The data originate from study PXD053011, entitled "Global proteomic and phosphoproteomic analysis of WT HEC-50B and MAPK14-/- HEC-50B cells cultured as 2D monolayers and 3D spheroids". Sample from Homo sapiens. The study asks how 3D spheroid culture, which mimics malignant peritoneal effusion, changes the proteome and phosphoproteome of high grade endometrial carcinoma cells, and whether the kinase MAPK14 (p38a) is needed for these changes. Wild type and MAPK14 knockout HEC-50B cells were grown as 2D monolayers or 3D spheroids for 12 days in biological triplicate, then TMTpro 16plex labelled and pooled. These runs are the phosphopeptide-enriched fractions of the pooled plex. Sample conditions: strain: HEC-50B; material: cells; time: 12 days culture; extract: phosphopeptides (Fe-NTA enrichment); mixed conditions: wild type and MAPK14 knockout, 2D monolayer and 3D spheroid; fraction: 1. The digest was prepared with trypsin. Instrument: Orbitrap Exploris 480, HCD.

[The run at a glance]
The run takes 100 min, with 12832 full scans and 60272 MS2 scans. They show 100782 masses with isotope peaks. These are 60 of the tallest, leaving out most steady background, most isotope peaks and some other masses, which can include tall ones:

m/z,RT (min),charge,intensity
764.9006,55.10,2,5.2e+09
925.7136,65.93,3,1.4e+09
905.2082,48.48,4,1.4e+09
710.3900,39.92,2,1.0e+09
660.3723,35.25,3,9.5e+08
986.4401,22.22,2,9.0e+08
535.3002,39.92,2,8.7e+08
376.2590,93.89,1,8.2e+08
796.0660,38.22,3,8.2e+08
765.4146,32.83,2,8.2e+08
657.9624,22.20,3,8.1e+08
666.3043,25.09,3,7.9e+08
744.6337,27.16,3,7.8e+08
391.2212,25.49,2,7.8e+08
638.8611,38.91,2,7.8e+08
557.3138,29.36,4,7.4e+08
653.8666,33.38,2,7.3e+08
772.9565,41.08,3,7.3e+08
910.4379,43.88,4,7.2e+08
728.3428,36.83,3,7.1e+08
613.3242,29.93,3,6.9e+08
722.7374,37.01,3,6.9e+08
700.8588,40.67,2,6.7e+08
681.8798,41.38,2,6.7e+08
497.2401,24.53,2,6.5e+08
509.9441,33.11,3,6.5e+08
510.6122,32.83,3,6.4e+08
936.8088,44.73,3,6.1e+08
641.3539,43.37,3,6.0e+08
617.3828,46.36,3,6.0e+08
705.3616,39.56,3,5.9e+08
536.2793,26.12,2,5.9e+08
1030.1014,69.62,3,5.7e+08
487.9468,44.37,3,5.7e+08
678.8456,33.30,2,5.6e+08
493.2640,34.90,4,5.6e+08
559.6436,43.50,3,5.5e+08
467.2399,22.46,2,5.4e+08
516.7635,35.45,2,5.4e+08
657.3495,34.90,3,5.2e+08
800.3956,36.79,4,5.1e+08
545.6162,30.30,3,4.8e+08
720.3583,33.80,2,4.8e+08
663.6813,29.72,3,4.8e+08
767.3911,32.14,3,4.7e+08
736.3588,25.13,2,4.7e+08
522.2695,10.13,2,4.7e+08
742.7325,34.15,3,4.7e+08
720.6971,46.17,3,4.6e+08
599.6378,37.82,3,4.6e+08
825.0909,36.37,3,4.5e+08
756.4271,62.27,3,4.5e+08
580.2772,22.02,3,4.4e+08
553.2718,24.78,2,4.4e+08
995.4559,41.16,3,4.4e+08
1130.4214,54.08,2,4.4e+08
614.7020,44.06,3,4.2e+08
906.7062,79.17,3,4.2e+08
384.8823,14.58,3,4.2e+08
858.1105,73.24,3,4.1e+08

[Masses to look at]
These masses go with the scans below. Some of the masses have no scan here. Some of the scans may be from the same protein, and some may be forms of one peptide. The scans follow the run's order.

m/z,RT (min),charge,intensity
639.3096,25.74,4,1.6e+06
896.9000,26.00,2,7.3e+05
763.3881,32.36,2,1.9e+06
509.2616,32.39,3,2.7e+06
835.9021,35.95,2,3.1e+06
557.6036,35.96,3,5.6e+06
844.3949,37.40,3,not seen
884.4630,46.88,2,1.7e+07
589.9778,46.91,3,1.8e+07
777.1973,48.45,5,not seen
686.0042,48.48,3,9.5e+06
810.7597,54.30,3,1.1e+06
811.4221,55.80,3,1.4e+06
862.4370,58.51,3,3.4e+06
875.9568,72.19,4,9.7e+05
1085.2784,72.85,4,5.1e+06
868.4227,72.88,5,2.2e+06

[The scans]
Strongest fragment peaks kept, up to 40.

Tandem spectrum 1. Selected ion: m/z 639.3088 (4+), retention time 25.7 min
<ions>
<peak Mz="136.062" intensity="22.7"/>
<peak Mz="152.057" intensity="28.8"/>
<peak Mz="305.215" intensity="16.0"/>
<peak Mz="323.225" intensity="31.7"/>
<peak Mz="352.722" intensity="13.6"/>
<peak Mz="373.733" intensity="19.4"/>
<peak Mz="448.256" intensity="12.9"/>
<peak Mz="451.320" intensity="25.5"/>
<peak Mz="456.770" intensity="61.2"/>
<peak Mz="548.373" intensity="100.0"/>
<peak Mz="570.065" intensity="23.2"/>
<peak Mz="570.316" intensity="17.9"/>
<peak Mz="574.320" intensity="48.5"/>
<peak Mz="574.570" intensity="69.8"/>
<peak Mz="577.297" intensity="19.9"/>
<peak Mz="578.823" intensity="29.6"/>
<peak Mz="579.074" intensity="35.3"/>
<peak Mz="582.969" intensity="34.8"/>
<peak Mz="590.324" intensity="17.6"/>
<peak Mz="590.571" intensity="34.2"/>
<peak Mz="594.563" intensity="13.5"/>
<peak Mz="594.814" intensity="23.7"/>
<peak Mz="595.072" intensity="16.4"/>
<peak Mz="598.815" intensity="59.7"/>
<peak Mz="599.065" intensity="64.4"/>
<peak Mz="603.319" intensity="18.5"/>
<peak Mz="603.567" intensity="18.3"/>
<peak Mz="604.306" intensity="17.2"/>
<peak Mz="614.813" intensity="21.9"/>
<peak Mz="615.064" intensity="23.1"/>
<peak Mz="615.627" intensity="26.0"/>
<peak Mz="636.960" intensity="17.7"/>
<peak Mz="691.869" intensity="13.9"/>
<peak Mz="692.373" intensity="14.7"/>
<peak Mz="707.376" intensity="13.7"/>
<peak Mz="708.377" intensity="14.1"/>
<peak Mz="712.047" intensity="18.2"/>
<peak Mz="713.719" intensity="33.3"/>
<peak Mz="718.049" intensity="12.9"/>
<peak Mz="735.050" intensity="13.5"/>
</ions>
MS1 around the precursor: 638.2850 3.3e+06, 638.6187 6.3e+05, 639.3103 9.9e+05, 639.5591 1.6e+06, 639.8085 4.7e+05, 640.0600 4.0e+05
Candidate sequences:
  (+304.21)-ERRPS(+79.97)PGEM(+15.99)RDQS(+79.97)PK(+304.21) (confidence 0.90)
Protein: Phostensin (PPP1R18, Q6NYC8)
Ions assigned:
451.320 y1+
548.373 y2+
373.733 b3++
456.770 b5-H3PO4++
614.813 prec-H3PO4++++
305.215 intact tag
615.064 prec-H3PO4++++ isotope

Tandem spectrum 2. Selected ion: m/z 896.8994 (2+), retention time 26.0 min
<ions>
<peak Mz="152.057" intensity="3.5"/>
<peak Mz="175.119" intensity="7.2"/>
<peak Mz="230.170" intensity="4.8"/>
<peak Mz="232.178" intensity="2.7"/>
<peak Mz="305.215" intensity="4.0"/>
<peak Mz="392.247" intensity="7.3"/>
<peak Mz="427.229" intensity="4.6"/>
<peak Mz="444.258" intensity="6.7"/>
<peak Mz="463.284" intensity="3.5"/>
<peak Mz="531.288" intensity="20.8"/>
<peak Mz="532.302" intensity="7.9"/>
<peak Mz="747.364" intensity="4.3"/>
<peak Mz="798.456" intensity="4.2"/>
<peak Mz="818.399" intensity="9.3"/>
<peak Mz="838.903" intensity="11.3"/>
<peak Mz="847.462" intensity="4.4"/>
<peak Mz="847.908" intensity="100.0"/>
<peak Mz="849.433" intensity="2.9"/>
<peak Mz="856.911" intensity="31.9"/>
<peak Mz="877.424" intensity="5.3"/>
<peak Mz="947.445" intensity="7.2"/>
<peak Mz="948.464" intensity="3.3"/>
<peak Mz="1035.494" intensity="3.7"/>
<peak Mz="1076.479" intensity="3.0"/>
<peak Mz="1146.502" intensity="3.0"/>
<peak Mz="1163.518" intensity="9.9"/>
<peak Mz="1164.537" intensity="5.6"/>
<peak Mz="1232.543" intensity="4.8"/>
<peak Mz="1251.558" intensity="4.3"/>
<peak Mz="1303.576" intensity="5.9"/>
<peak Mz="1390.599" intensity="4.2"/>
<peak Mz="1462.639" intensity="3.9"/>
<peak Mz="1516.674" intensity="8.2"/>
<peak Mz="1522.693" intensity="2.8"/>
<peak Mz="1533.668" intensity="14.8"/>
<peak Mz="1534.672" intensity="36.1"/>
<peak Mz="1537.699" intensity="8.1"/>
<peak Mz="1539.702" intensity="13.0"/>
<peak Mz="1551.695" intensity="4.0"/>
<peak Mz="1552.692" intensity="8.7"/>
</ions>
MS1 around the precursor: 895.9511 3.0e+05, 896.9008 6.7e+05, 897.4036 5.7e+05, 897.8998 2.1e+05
Candidate sequences:
  (+304.21)-SAS(+79.97)SEEASESPTAR (confidence 0.99)
Protein: BCL-6 corepressor-like protein 1 (BCORL1, Q5H9F3)
Ions assigned:
175.119 y1+
444.258 y4+
531.288 y5+
747.364 y7+
818.399 y8+
947.445 y9+
1076.479 y10+
1163.518 y11+
392.247 b1+
463.284 b2+
427.229 y4-NH3+
1146.502 y11-NH3+
1232.543 y12-H3PO4+
1303.576 y13-H3PO4+
532.302 b3-H3PO4+
877.424 b6-H3PO4+
948.464 b7-H3PO4+
1035.494 b8-H3PO4+
1164.537 b9-H3PO4+
1251.558 b10-H3PO4+
847.908 prec-H3PO4++
305.215 intact tag

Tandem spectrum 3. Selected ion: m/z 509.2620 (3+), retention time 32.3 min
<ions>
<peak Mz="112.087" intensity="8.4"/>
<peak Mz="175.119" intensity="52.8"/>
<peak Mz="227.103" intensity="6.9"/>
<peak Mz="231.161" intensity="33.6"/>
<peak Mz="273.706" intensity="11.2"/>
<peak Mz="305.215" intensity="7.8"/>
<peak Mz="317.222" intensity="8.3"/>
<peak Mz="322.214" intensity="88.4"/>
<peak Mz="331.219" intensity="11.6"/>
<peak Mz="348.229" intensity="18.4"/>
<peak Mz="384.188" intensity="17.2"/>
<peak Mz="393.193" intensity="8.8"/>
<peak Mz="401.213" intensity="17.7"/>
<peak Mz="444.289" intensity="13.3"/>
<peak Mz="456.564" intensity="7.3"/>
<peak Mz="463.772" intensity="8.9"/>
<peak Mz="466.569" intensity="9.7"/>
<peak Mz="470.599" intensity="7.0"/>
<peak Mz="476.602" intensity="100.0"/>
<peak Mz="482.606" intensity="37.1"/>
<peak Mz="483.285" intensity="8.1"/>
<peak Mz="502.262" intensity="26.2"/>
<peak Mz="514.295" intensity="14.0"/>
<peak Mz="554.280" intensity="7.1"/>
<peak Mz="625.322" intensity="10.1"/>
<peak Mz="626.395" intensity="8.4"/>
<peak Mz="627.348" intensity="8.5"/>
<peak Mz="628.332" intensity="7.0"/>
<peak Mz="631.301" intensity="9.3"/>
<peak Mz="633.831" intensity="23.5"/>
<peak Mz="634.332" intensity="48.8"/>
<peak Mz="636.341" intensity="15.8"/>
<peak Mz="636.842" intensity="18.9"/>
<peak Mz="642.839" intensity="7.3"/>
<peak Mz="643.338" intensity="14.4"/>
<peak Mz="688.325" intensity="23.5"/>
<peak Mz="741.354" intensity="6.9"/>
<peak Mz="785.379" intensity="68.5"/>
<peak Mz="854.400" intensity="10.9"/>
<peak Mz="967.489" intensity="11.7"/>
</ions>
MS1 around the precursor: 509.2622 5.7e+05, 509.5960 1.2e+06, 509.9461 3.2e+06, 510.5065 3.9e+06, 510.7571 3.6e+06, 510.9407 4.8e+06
Candidate sequences:
  (+304.21)-RLS(+79.97)PGETPER (confidence 0.99)
Protein: Phostensin (PPP1R18, Q6NYC8)
Ions assigned:
175.119 y1+
401.213 y3+
502.262 y4+
631.301 y5+
688.325 y6+
785.379 y7+
393.193 y7++
231.161 b1++
384.188 y3-NH3+
854.400 y8-H3PO4+
967.489 y9-H3PO4+
322.214 b3-H3PO4++
463.772 b6-H3PO4++
514.295 b7-H3PO4++
554.280 b7-H2O++
627.348 b9-H3PO4++
476.602 prec-H3PO4+++
227.103 int PE
112.087 Imm-R-NH3
305.215 intact tag

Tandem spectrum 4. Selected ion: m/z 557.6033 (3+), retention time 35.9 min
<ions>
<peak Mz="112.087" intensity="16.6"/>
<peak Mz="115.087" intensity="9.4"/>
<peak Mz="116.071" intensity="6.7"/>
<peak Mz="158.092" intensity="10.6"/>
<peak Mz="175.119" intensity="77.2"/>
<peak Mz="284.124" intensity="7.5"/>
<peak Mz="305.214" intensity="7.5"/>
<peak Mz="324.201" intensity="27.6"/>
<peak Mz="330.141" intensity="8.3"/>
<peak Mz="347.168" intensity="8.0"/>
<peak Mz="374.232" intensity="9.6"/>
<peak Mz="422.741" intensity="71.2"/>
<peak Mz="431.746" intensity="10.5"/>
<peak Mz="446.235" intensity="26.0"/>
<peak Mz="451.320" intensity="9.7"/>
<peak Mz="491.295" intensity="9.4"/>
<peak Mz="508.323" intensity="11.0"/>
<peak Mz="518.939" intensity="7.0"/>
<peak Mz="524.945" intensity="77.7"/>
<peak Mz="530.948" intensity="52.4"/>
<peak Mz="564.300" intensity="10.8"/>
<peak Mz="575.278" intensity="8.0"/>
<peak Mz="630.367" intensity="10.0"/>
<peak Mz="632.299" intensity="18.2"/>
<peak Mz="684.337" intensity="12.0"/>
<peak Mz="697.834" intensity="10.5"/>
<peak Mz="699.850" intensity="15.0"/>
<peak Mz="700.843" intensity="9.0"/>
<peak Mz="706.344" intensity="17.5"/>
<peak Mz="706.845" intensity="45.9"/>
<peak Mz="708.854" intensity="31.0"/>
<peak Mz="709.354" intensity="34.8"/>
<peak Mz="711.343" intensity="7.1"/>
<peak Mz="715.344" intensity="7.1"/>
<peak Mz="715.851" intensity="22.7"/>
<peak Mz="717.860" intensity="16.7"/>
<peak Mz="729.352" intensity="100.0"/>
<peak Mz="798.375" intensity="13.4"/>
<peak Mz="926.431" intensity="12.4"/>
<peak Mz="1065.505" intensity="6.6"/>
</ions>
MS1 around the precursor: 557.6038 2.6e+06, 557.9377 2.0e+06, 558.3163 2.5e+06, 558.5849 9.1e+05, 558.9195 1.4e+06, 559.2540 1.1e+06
Candidate sequences:
  (+304.21)-WRQS(+79.97)PGEVGDR (confidence 0.99)
Protein: Phostensin (PPP1R18, Q6NYC8)
Ions assigned:
175.119 y1+
347.168 y3+
446.235 y4+
575.278 y5+
632.299 y6+
729.352 y7+
491.295 b1+
324.201 b2++
158.092 y1-NH3+
330.141 y3-NH3+
711.343 y7-H2O+
798.375 y8-H3PO4+
926.431 y9-H3PO4+
630.367 b2-NH3+
422.741 b4-H3PO4++
564.300 b7-H3PO4++
524.945 prec-H3PO4+++
284.124 int PGE
112.087 Imm-R-NH3
305.214 intact tag

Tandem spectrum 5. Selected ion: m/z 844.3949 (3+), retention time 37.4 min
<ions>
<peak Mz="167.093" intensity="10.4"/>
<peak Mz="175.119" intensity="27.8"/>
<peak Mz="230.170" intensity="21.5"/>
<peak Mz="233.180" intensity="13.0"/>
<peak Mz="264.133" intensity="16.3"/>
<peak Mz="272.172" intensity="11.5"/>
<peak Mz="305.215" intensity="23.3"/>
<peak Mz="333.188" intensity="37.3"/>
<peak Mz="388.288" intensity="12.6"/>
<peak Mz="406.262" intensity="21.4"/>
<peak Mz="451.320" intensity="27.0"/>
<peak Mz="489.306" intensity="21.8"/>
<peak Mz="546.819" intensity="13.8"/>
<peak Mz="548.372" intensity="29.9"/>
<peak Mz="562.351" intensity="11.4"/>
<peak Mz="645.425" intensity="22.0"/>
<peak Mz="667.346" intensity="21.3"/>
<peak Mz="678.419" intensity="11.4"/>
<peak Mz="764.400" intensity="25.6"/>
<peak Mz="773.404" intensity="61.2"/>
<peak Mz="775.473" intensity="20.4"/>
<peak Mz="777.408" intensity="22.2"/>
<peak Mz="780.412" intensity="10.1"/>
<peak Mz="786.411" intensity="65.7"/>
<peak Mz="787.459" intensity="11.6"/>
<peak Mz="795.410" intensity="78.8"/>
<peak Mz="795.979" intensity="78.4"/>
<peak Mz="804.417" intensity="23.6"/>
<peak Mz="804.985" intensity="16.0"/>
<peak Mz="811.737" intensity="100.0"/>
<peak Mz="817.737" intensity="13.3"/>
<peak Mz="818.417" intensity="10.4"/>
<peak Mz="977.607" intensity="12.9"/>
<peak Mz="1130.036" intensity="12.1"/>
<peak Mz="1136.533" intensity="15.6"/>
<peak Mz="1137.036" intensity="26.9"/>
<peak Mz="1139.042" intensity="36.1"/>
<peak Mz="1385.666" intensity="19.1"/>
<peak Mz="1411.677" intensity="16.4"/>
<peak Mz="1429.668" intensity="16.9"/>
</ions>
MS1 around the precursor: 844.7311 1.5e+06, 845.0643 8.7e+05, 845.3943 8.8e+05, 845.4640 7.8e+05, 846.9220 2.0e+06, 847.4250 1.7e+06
Candidate sequences:
  (+304.21)-TTC(+57.02)MS(+79.97)SQGSDDEQIK(+304.21)R (confidence 0.45)
  (+304.21)-TTC(+57.02)MSS(+79.97)QGSDDEQIK(+304.21)R (confidence 0.25)
  (+304.21)-TTC(+57.02)MSSQGS(+79.97)DDEQIK(+304.21)R (confidence 0.15)
Protein: Septin-10 (SEPTIN10, Q9P0V9)
Ions assigned under the best match:
175.119 y1+
977.607 y5+
489.306 y5++
546.819 y6++
406.262 b1+
667.346 b3+
818.417 y12-H3PO4++
811.737 prec-H3PO4+++
305.215 intact tag

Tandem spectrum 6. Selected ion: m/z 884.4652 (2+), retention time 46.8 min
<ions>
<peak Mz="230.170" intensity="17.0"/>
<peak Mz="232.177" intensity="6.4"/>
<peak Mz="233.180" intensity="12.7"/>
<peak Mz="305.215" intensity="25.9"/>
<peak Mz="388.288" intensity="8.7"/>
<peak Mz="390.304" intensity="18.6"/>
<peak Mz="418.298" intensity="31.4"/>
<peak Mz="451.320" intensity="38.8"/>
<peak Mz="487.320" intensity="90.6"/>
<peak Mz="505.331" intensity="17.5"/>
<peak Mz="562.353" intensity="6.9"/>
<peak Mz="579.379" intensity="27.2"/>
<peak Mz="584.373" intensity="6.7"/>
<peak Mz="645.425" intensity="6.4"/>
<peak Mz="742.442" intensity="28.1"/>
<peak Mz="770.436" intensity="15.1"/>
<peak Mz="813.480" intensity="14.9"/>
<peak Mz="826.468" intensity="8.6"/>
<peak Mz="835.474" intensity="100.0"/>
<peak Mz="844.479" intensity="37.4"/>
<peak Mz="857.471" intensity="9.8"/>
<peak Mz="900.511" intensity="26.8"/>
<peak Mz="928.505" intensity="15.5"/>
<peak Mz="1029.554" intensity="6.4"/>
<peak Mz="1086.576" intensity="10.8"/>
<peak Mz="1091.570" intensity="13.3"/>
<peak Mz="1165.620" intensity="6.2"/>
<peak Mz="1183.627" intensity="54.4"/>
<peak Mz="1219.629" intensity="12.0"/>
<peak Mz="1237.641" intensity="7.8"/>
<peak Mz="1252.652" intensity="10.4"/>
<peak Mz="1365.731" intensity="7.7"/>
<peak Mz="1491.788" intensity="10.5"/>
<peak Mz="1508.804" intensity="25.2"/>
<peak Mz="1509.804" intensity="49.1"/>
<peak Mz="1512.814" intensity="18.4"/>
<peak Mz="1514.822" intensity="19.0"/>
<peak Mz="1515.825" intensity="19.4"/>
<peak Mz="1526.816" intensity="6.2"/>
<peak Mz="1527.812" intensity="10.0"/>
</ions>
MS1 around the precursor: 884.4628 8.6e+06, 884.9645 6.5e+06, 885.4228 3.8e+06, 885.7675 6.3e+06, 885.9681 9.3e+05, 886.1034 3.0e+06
Candidate sequences:
  (+304.21)-LS(+79.97)PGESAYQK(+304.21) (confidence 0.99)
Protein: Phostensin (PPP1R18, Q6NYC8)
Ions assigned:
451.320 y1+
579.379 y2+
742.442 y3+
813.480 y4+
900.511 y5+
1029.554 y6+
1086.576 y7+
1183.627 y8+
418.298 b1+
562.353 y2-NH3+
1165.620 y8-H2O+
1252.652 y9-H3PO4+
487.320 b2-H3PO4+
584.373 b3-H3PO4+
770.436 b5-H3PO4+
857.471 b6-H3PO4+
928.505 b7-H3PO4+
1091.570 b8-H3PO4+
1219.629 b9-H3PO4+
390.304 a1+
835.474 prec-H3PO4++
305.215 intact tag

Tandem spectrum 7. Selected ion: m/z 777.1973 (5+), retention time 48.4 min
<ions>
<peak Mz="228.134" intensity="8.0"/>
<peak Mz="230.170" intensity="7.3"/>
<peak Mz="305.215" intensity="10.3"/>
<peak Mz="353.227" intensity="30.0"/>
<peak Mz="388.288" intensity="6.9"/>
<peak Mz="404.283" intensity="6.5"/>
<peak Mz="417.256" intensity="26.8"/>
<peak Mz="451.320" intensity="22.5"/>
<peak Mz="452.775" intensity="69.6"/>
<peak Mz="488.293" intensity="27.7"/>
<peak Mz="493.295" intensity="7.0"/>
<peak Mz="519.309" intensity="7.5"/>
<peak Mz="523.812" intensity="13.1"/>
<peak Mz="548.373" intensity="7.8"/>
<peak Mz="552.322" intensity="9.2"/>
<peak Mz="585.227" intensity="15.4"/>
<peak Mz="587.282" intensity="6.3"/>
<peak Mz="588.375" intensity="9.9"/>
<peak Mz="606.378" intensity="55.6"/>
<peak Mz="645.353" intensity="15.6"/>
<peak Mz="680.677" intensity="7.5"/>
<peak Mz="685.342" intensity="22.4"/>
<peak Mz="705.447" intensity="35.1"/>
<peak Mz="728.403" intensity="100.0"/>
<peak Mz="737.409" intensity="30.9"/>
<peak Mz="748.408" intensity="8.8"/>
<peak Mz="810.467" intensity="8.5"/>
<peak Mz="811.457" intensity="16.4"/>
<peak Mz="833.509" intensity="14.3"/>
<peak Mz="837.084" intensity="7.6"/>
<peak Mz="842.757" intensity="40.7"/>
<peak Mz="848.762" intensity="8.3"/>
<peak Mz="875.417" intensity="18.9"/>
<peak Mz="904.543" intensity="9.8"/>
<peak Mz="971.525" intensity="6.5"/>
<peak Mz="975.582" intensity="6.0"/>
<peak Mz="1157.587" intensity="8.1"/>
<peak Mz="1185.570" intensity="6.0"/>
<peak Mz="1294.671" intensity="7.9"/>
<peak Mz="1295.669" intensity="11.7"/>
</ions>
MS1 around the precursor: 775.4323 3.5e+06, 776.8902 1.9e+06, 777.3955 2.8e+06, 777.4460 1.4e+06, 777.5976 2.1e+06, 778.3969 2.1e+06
Candidate sequences:
  (+304.21)-TSIVQAAAGGVPGGGSNNGK(+304.21)T(+79.97)PVC(+57.02)HQC(+57.02)HK(+304.21) (confidence 0.80)
  (+304.21)-TSIVQAAAGGVPGGGS(+79.97)NNGK(+304.21)TPVC(+57.02)HQC(+57.02)HK(+304.21) (confidence 0.10)
Protein: PDZ and LIM domain protein 7 (PDLIM7, Q9NR12)
Ions assigned under the best match:
451.320 y1+
588.375 y2+
748.408 y3+
587.282 y6++
685.342 y8++
680.677 y11+++
493.295 b2+
606.378 b3+
705.447 b4+
833.509 b5+
904.543 b6+
975.582 b7+
971.525 y11-H3PO4++
1157.587 y15-H3PO4++
1294.671 prec+++
305.215 intact tag

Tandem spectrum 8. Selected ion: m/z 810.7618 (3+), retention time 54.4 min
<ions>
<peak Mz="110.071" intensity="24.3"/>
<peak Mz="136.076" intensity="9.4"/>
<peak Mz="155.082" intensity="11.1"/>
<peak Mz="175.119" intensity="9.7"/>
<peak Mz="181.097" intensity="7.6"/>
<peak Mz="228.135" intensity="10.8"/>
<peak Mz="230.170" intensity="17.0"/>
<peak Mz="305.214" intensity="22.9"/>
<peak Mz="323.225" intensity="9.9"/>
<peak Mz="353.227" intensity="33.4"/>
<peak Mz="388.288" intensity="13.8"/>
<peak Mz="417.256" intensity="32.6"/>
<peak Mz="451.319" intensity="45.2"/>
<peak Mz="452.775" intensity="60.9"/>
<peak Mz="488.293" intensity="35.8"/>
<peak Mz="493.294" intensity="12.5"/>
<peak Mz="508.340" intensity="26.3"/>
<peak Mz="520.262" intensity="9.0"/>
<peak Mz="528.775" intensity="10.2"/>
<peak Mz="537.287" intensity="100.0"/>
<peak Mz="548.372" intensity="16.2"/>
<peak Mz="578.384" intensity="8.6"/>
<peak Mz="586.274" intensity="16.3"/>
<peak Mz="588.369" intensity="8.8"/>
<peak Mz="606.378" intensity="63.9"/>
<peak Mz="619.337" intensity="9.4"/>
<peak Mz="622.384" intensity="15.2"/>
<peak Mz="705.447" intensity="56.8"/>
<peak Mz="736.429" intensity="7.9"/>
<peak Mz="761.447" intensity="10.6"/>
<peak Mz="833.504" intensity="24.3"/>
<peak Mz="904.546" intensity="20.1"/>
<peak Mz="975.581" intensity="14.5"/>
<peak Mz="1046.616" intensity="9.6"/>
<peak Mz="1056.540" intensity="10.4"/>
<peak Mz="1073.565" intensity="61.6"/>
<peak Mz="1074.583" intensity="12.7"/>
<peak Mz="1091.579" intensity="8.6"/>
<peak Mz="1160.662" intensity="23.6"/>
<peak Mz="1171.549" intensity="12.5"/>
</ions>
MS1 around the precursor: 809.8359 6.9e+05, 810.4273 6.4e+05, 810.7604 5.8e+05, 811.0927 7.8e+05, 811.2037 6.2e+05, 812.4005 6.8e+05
Candidate sequences:
  (+304.21)-TSIVQAAAGGVPGGGS(+79.97)NNGK(+304.21) (confidence 0.99)
Protein: PDZ and LIM domain protein 7 (PDLIM7, Q9NR12)
Ions assigned:
451.319 y1+
508.340 y2+
622.384 y3+
736.429 y4+
1171.549 y9+
586.274 y9++
493.294 b2+
606.378 b3+
705.447 b4+
833.504 b5+
904.546 b6+
975.581 b7+
1046.616 b8+
1160.662 b10+
1073.565 y9-H3PO4+
537.287 y9-H3PO4++
588.369 b3-H2O+
578.384 a3+
155.082 int PG
228.135 int VQ
305.214 intact tag

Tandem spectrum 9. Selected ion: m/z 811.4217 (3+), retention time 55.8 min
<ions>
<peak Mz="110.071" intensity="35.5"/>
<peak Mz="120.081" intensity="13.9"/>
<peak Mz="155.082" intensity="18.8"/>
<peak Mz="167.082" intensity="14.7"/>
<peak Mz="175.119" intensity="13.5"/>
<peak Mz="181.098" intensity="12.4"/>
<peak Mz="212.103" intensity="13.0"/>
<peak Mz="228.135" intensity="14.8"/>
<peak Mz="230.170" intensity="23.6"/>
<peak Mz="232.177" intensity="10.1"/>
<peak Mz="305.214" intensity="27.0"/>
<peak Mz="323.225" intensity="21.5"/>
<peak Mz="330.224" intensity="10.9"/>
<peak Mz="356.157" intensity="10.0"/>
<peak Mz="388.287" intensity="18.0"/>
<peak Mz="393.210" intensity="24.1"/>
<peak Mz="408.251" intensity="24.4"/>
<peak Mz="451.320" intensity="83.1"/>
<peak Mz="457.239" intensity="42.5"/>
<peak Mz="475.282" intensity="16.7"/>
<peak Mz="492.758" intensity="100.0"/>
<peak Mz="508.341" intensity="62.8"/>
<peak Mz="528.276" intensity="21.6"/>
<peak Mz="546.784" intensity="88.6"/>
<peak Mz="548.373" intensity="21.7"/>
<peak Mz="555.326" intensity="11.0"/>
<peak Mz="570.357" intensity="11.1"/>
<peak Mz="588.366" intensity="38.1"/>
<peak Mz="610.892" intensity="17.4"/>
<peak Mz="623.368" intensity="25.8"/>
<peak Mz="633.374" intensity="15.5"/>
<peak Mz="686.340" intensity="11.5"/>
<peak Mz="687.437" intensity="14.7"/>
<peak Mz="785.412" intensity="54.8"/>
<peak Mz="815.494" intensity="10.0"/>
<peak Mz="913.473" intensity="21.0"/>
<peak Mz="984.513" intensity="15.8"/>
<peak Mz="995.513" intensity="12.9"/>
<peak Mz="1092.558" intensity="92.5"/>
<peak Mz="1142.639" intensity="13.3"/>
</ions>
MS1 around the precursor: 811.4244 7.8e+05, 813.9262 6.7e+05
Candidate sequences:
  (+304.21)-TS(+79.97)IVQAAAGGVPGGGSNN(+0.98)GK(+304.21) picked at isotope +1 (confidence 0.90)
Protein: PDZ and LIM domain protein 7 (PDLIM7, Q9NR12)
Ions assigned:
451.320 y1+
508.341 y2+
623.368 y3+
995.513 y8+
1092.558 y9+
546.784 y9++
686.340 b3+
785.412 b4+
913.473 b5+
984.513 b6+
475.282 b2-H3PO4+
588.366 b3-H3PO4+
687.437 b4-H3PO4+
815.494 b5-H3PO4+
1142.639 b10-H3PO4+
155.082 int PG
212.103 int PGG
228.135 int VQ
356.157 int PGGGS
305.214 intact tag

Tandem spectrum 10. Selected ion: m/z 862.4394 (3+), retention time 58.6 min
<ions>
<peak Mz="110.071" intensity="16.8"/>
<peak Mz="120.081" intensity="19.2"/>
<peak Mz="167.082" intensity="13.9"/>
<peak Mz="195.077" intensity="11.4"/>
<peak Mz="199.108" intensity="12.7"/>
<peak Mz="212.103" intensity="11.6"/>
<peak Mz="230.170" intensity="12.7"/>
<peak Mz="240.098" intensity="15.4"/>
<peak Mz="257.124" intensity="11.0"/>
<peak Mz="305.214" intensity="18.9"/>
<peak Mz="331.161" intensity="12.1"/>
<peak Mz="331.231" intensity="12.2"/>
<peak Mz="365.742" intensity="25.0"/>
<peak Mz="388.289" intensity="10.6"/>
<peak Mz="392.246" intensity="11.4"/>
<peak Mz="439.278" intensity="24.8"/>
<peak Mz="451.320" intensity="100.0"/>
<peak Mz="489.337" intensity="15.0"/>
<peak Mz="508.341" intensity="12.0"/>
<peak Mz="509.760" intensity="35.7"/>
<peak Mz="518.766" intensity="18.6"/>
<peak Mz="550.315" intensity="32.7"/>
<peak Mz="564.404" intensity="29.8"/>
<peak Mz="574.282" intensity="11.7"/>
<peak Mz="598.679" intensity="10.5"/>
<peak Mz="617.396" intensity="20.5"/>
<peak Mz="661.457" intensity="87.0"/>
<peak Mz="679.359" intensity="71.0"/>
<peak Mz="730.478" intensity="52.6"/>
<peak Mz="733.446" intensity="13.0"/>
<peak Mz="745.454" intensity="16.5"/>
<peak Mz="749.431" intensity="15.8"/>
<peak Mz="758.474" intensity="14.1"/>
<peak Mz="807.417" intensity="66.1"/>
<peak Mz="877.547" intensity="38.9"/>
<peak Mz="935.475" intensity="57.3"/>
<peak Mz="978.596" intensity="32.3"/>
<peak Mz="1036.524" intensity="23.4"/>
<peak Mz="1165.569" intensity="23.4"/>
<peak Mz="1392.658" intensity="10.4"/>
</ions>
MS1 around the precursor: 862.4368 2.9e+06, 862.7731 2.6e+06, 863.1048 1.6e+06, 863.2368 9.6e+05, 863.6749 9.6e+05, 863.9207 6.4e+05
Candidate sequences:
  (+304.21)-SGTEQQTEGTSVTFS(+79.97)PLK(+304.21) (confidence 0.99)
Protein: BCL-6 corepressor-like protein 1 (BCORL1, Q5H9F3)
Ions assigned:
451.320 y1+
564.404 y2+
661.457 y3+
331.231 y3++
392.246 b1+
550.315 b3+
679.359 b4+
807.417 b5+
935.475 b6+
1036.524 b7+
1165.569 b8+
730.478 y4-H3PO4+
365.742 y4-H3PO4++
877.547 y5-H3PO4+
439.278 y5-H3PO4++
978.596 y6-H3PO4+
1392.658 b11-H2O+
257.124 int QQ
120.081 Imm-F
305.214 intact tag

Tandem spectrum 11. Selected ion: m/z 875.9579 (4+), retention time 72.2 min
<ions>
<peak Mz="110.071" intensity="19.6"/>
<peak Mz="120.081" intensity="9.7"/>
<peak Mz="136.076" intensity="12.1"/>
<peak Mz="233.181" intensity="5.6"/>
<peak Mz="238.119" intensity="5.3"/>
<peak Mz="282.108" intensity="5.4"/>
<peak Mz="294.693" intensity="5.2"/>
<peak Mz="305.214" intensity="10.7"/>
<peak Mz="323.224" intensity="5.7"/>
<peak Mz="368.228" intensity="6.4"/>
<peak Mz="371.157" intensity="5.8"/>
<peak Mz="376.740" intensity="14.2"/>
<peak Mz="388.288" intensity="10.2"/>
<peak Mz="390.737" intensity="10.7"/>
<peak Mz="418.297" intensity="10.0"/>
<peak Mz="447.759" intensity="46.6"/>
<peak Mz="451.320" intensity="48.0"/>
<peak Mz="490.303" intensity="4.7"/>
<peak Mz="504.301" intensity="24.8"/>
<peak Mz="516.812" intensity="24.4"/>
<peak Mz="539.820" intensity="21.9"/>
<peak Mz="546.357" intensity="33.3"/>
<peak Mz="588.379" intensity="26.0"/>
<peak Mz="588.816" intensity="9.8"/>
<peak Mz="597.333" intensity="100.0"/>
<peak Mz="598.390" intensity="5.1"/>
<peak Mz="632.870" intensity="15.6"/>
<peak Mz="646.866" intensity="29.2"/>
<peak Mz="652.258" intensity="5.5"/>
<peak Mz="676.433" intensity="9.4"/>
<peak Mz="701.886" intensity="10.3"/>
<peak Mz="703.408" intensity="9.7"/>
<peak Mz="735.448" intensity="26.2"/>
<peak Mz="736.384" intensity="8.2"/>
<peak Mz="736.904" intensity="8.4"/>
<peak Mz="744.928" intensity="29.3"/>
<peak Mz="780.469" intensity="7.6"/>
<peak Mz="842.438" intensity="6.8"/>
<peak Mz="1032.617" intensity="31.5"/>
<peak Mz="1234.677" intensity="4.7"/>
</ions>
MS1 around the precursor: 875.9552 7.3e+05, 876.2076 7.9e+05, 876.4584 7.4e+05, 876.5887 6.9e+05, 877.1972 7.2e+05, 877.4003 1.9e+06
Candidate sequences:
  (+304.21)-LQPHNLADVLTVNPDS(+79.97)PASDPTVFHK(+304.21) (confidence 0.90)
  (+304.21)-LQPHNLADVLT(+79.97)VNPDSPASDPTVFHK(+304.21) (confidence 0.05)
Protein: Non-receptor tyrosine-protein kinase TYK2 (TYK2, P29597)
Ions assigned under the best match:
451.320 y1+
588.379 y2+
294.693 y2++
735.448 y3+
368.228 y3++
1032.617 y6+
516.812 y6++
1234.677 y8+
701.886 y10++
418.297 b1+
546.357 b2+
780.469 b4+
390.737 b4++
447.759 b5++
504.301 b6++
539.820 b7++
597.333 b8++
646.866 b9++
703.408 b10++
842.438 y13-H3PO4++
588.816 b8-NH3++
744.928 b11-H2O++
371.157 int PASD
110.071 Imm-H
120.081 Imm-F
305.214 intact tag

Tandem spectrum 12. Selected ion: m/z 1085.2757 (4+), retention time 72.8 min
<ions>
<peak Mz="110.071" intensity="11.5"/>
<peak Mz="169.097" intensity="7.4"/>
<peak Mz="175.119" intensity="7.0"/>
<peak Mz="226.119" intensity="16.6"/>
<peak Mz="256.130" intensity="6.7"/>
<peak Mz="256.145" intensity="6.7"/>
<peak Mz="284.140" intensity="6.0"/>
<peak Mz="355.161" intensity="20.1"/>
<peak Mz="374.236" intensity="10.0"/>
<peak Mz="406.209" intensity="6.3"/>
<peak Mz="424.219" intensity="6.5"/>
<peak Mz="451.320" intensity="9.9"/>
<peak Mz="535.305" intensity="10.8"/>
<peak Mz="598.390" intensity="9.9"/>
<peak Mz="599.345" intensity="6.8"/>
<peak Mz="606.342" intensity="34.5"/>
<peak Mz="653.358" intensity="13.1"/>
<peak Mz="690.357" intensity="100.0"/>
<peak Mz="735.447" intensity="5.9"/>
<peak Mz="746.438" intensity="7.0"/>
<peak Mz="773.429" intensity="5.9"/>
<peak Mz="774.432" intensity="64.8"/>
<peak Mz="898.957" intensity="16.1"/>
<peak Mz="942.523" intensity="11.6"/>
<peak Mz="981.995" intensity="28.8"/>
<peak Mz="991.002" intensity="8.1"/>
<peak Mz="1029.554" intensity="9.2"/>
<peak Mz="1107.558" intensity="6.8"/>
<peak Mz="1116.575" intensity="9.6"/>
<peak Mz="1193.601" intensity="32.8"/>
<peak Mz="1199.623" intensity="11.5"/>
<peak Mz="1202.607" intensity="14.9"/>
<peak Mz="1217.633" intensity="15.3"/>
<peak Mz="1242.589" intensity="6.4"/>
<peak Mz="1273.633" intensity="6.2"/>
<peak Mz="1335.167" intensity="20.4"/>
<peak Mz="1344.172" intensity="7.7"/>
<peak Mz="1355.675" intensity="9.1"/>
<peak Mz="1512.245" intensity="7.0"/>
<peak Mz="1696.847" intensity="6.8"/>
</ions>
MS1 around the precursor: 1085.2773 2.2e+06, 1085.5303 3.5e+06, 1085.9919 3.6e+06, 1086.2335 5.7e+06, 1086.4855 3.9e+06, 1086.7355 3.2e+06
Candidate sequences:
  (+304.21)-TEAPAPASSTPQEPWPGPTAPS(+79.97)PTSRPPWAVDPAFAER (confidence 0.85)
Protein: PDZ and LIM domain protein 7 (PDLIM7, Q9NR12)
Ions assigned:
175.119 y1+
690.357 y6+
1355.675 y12+
898.957 y16++
1242.589 y23++
535.305 b2+
606.342 b3+
774.432 b5+
942.523 b7+
1029.554 b8+
1217.633 b10+
981.995 y18-H3PO4++
1193.601 y23-H3PO4++
1335.167 y25-H3PO4++
1512.245 y28-H3PO4++
1199.623 b10-H2O+
746.438 a5+
169.097 int AP
226.119 int PQ
256.130 int PAS
256.145 int PW-CO
284.140 int PW
355.161 int PQE
424.219 int PAPAS

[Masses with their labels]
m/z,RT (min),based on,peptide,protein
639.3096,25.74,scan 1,(+304.21)-ERRPS(+79.97)PGEM(+15.99)RDQS(+79.97)PK(+304.21),PPP1R18
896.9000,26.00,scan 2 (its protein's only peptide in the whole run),(+304.21)-SAS(+79.97)SEEASESPTAR,BCORL1 (rests on one peptide)
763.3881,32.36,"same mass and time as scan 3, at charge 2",(+304.21)-RLS(+79.97)PGETPER,PPP1R18
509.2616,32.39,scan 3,(+304.21)-RLS(+79.97)PGETPER,PPP1R18
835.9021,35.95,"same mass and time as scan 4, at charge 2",(+304.21)-WRQS(+79.97)PGEVGDR,PPP1R18
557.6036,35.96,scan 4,(+304.21)-WRQS(+79.97)PGEVGDR,PPP1R18
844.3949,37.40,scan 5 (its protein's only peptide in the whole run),(+304.21)-TTC(+57.02)MS(+79.97)SQGSDDEQIK(+304.21)R (site uncertain),SEPTIN10 (rests on one peptide)
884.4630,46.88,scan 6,(+304.21)-LS(+79.97)PGESAYQK(+304.21),PPP1R18
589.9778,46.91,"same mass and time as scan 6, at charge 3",(+304.21)-LS(+79.97)PGESAYQK(+304.21),PPP1R18
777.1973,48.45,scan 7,(+304.21)-TSIVQAAAGGVPGGGSNNGK(+304.21)T(+79.97)PVC(+57.02)HQC(+57.02)HK(+304.21) (site uncertain),PDLIM7
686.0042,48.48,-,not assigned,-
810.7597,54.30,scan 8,(+304.21)-TSIVQAAAGGVPGGGS(+79.97)NNGK(+304.21),PDLIM7
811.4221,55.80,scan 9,(+304.21)-TS(+79.97)IVQAAAGGVPGGGSNN(+0.98)GK(+304.21) picked at isotope +1,PDLIM7
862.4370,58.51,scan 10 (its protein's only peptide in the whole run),(+304.21)-SGTEQQTEGTSVTFS(+79.97)PLK(+304.21),BCORL1 (rests on one peptide)
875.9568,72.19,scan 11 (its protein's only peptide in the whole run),(+304.21)-LQPHNLADVLTVNPDS(+79.97)PASDPTVFHK(+304.21) (site uncertain),TYK2 (rests on one peptide)
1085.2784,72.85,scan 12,(+304.21)-TEAPAPASSTPQEPWPGPTAPS(+79.97)PTSRPPWAVDPAFAER,PDLIM7
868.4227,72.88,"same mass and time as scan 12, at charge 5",(+304.21)-TEAPAPASSTPQEPWPGPTAPS(+79.97)PTSRPPWAVDPAFAER,PDLIM7

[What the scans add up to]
- Scans 1, 3, 4 and 6: 4 peptides of Phostensin (PPP1R18, Q6NYC8). These scans cover residues 121-135, 172-182, 193-202 and 223-232 of its 613 residues.
- Scans 2 and 10: 2 peptides of BCL-6 corepressor-like protein 1 (BCORL1, Q5H9F3). These scans cover residues 585-602 and 1467-1480 of its 1785 residues.
- Scans 7, 8, 9 and 12: 3 peptides of PDZ and LIM domain protein 7 (PDLIM7, Q9NR12). These scans cover residues 196-233 and 259-287 of its 457 residues.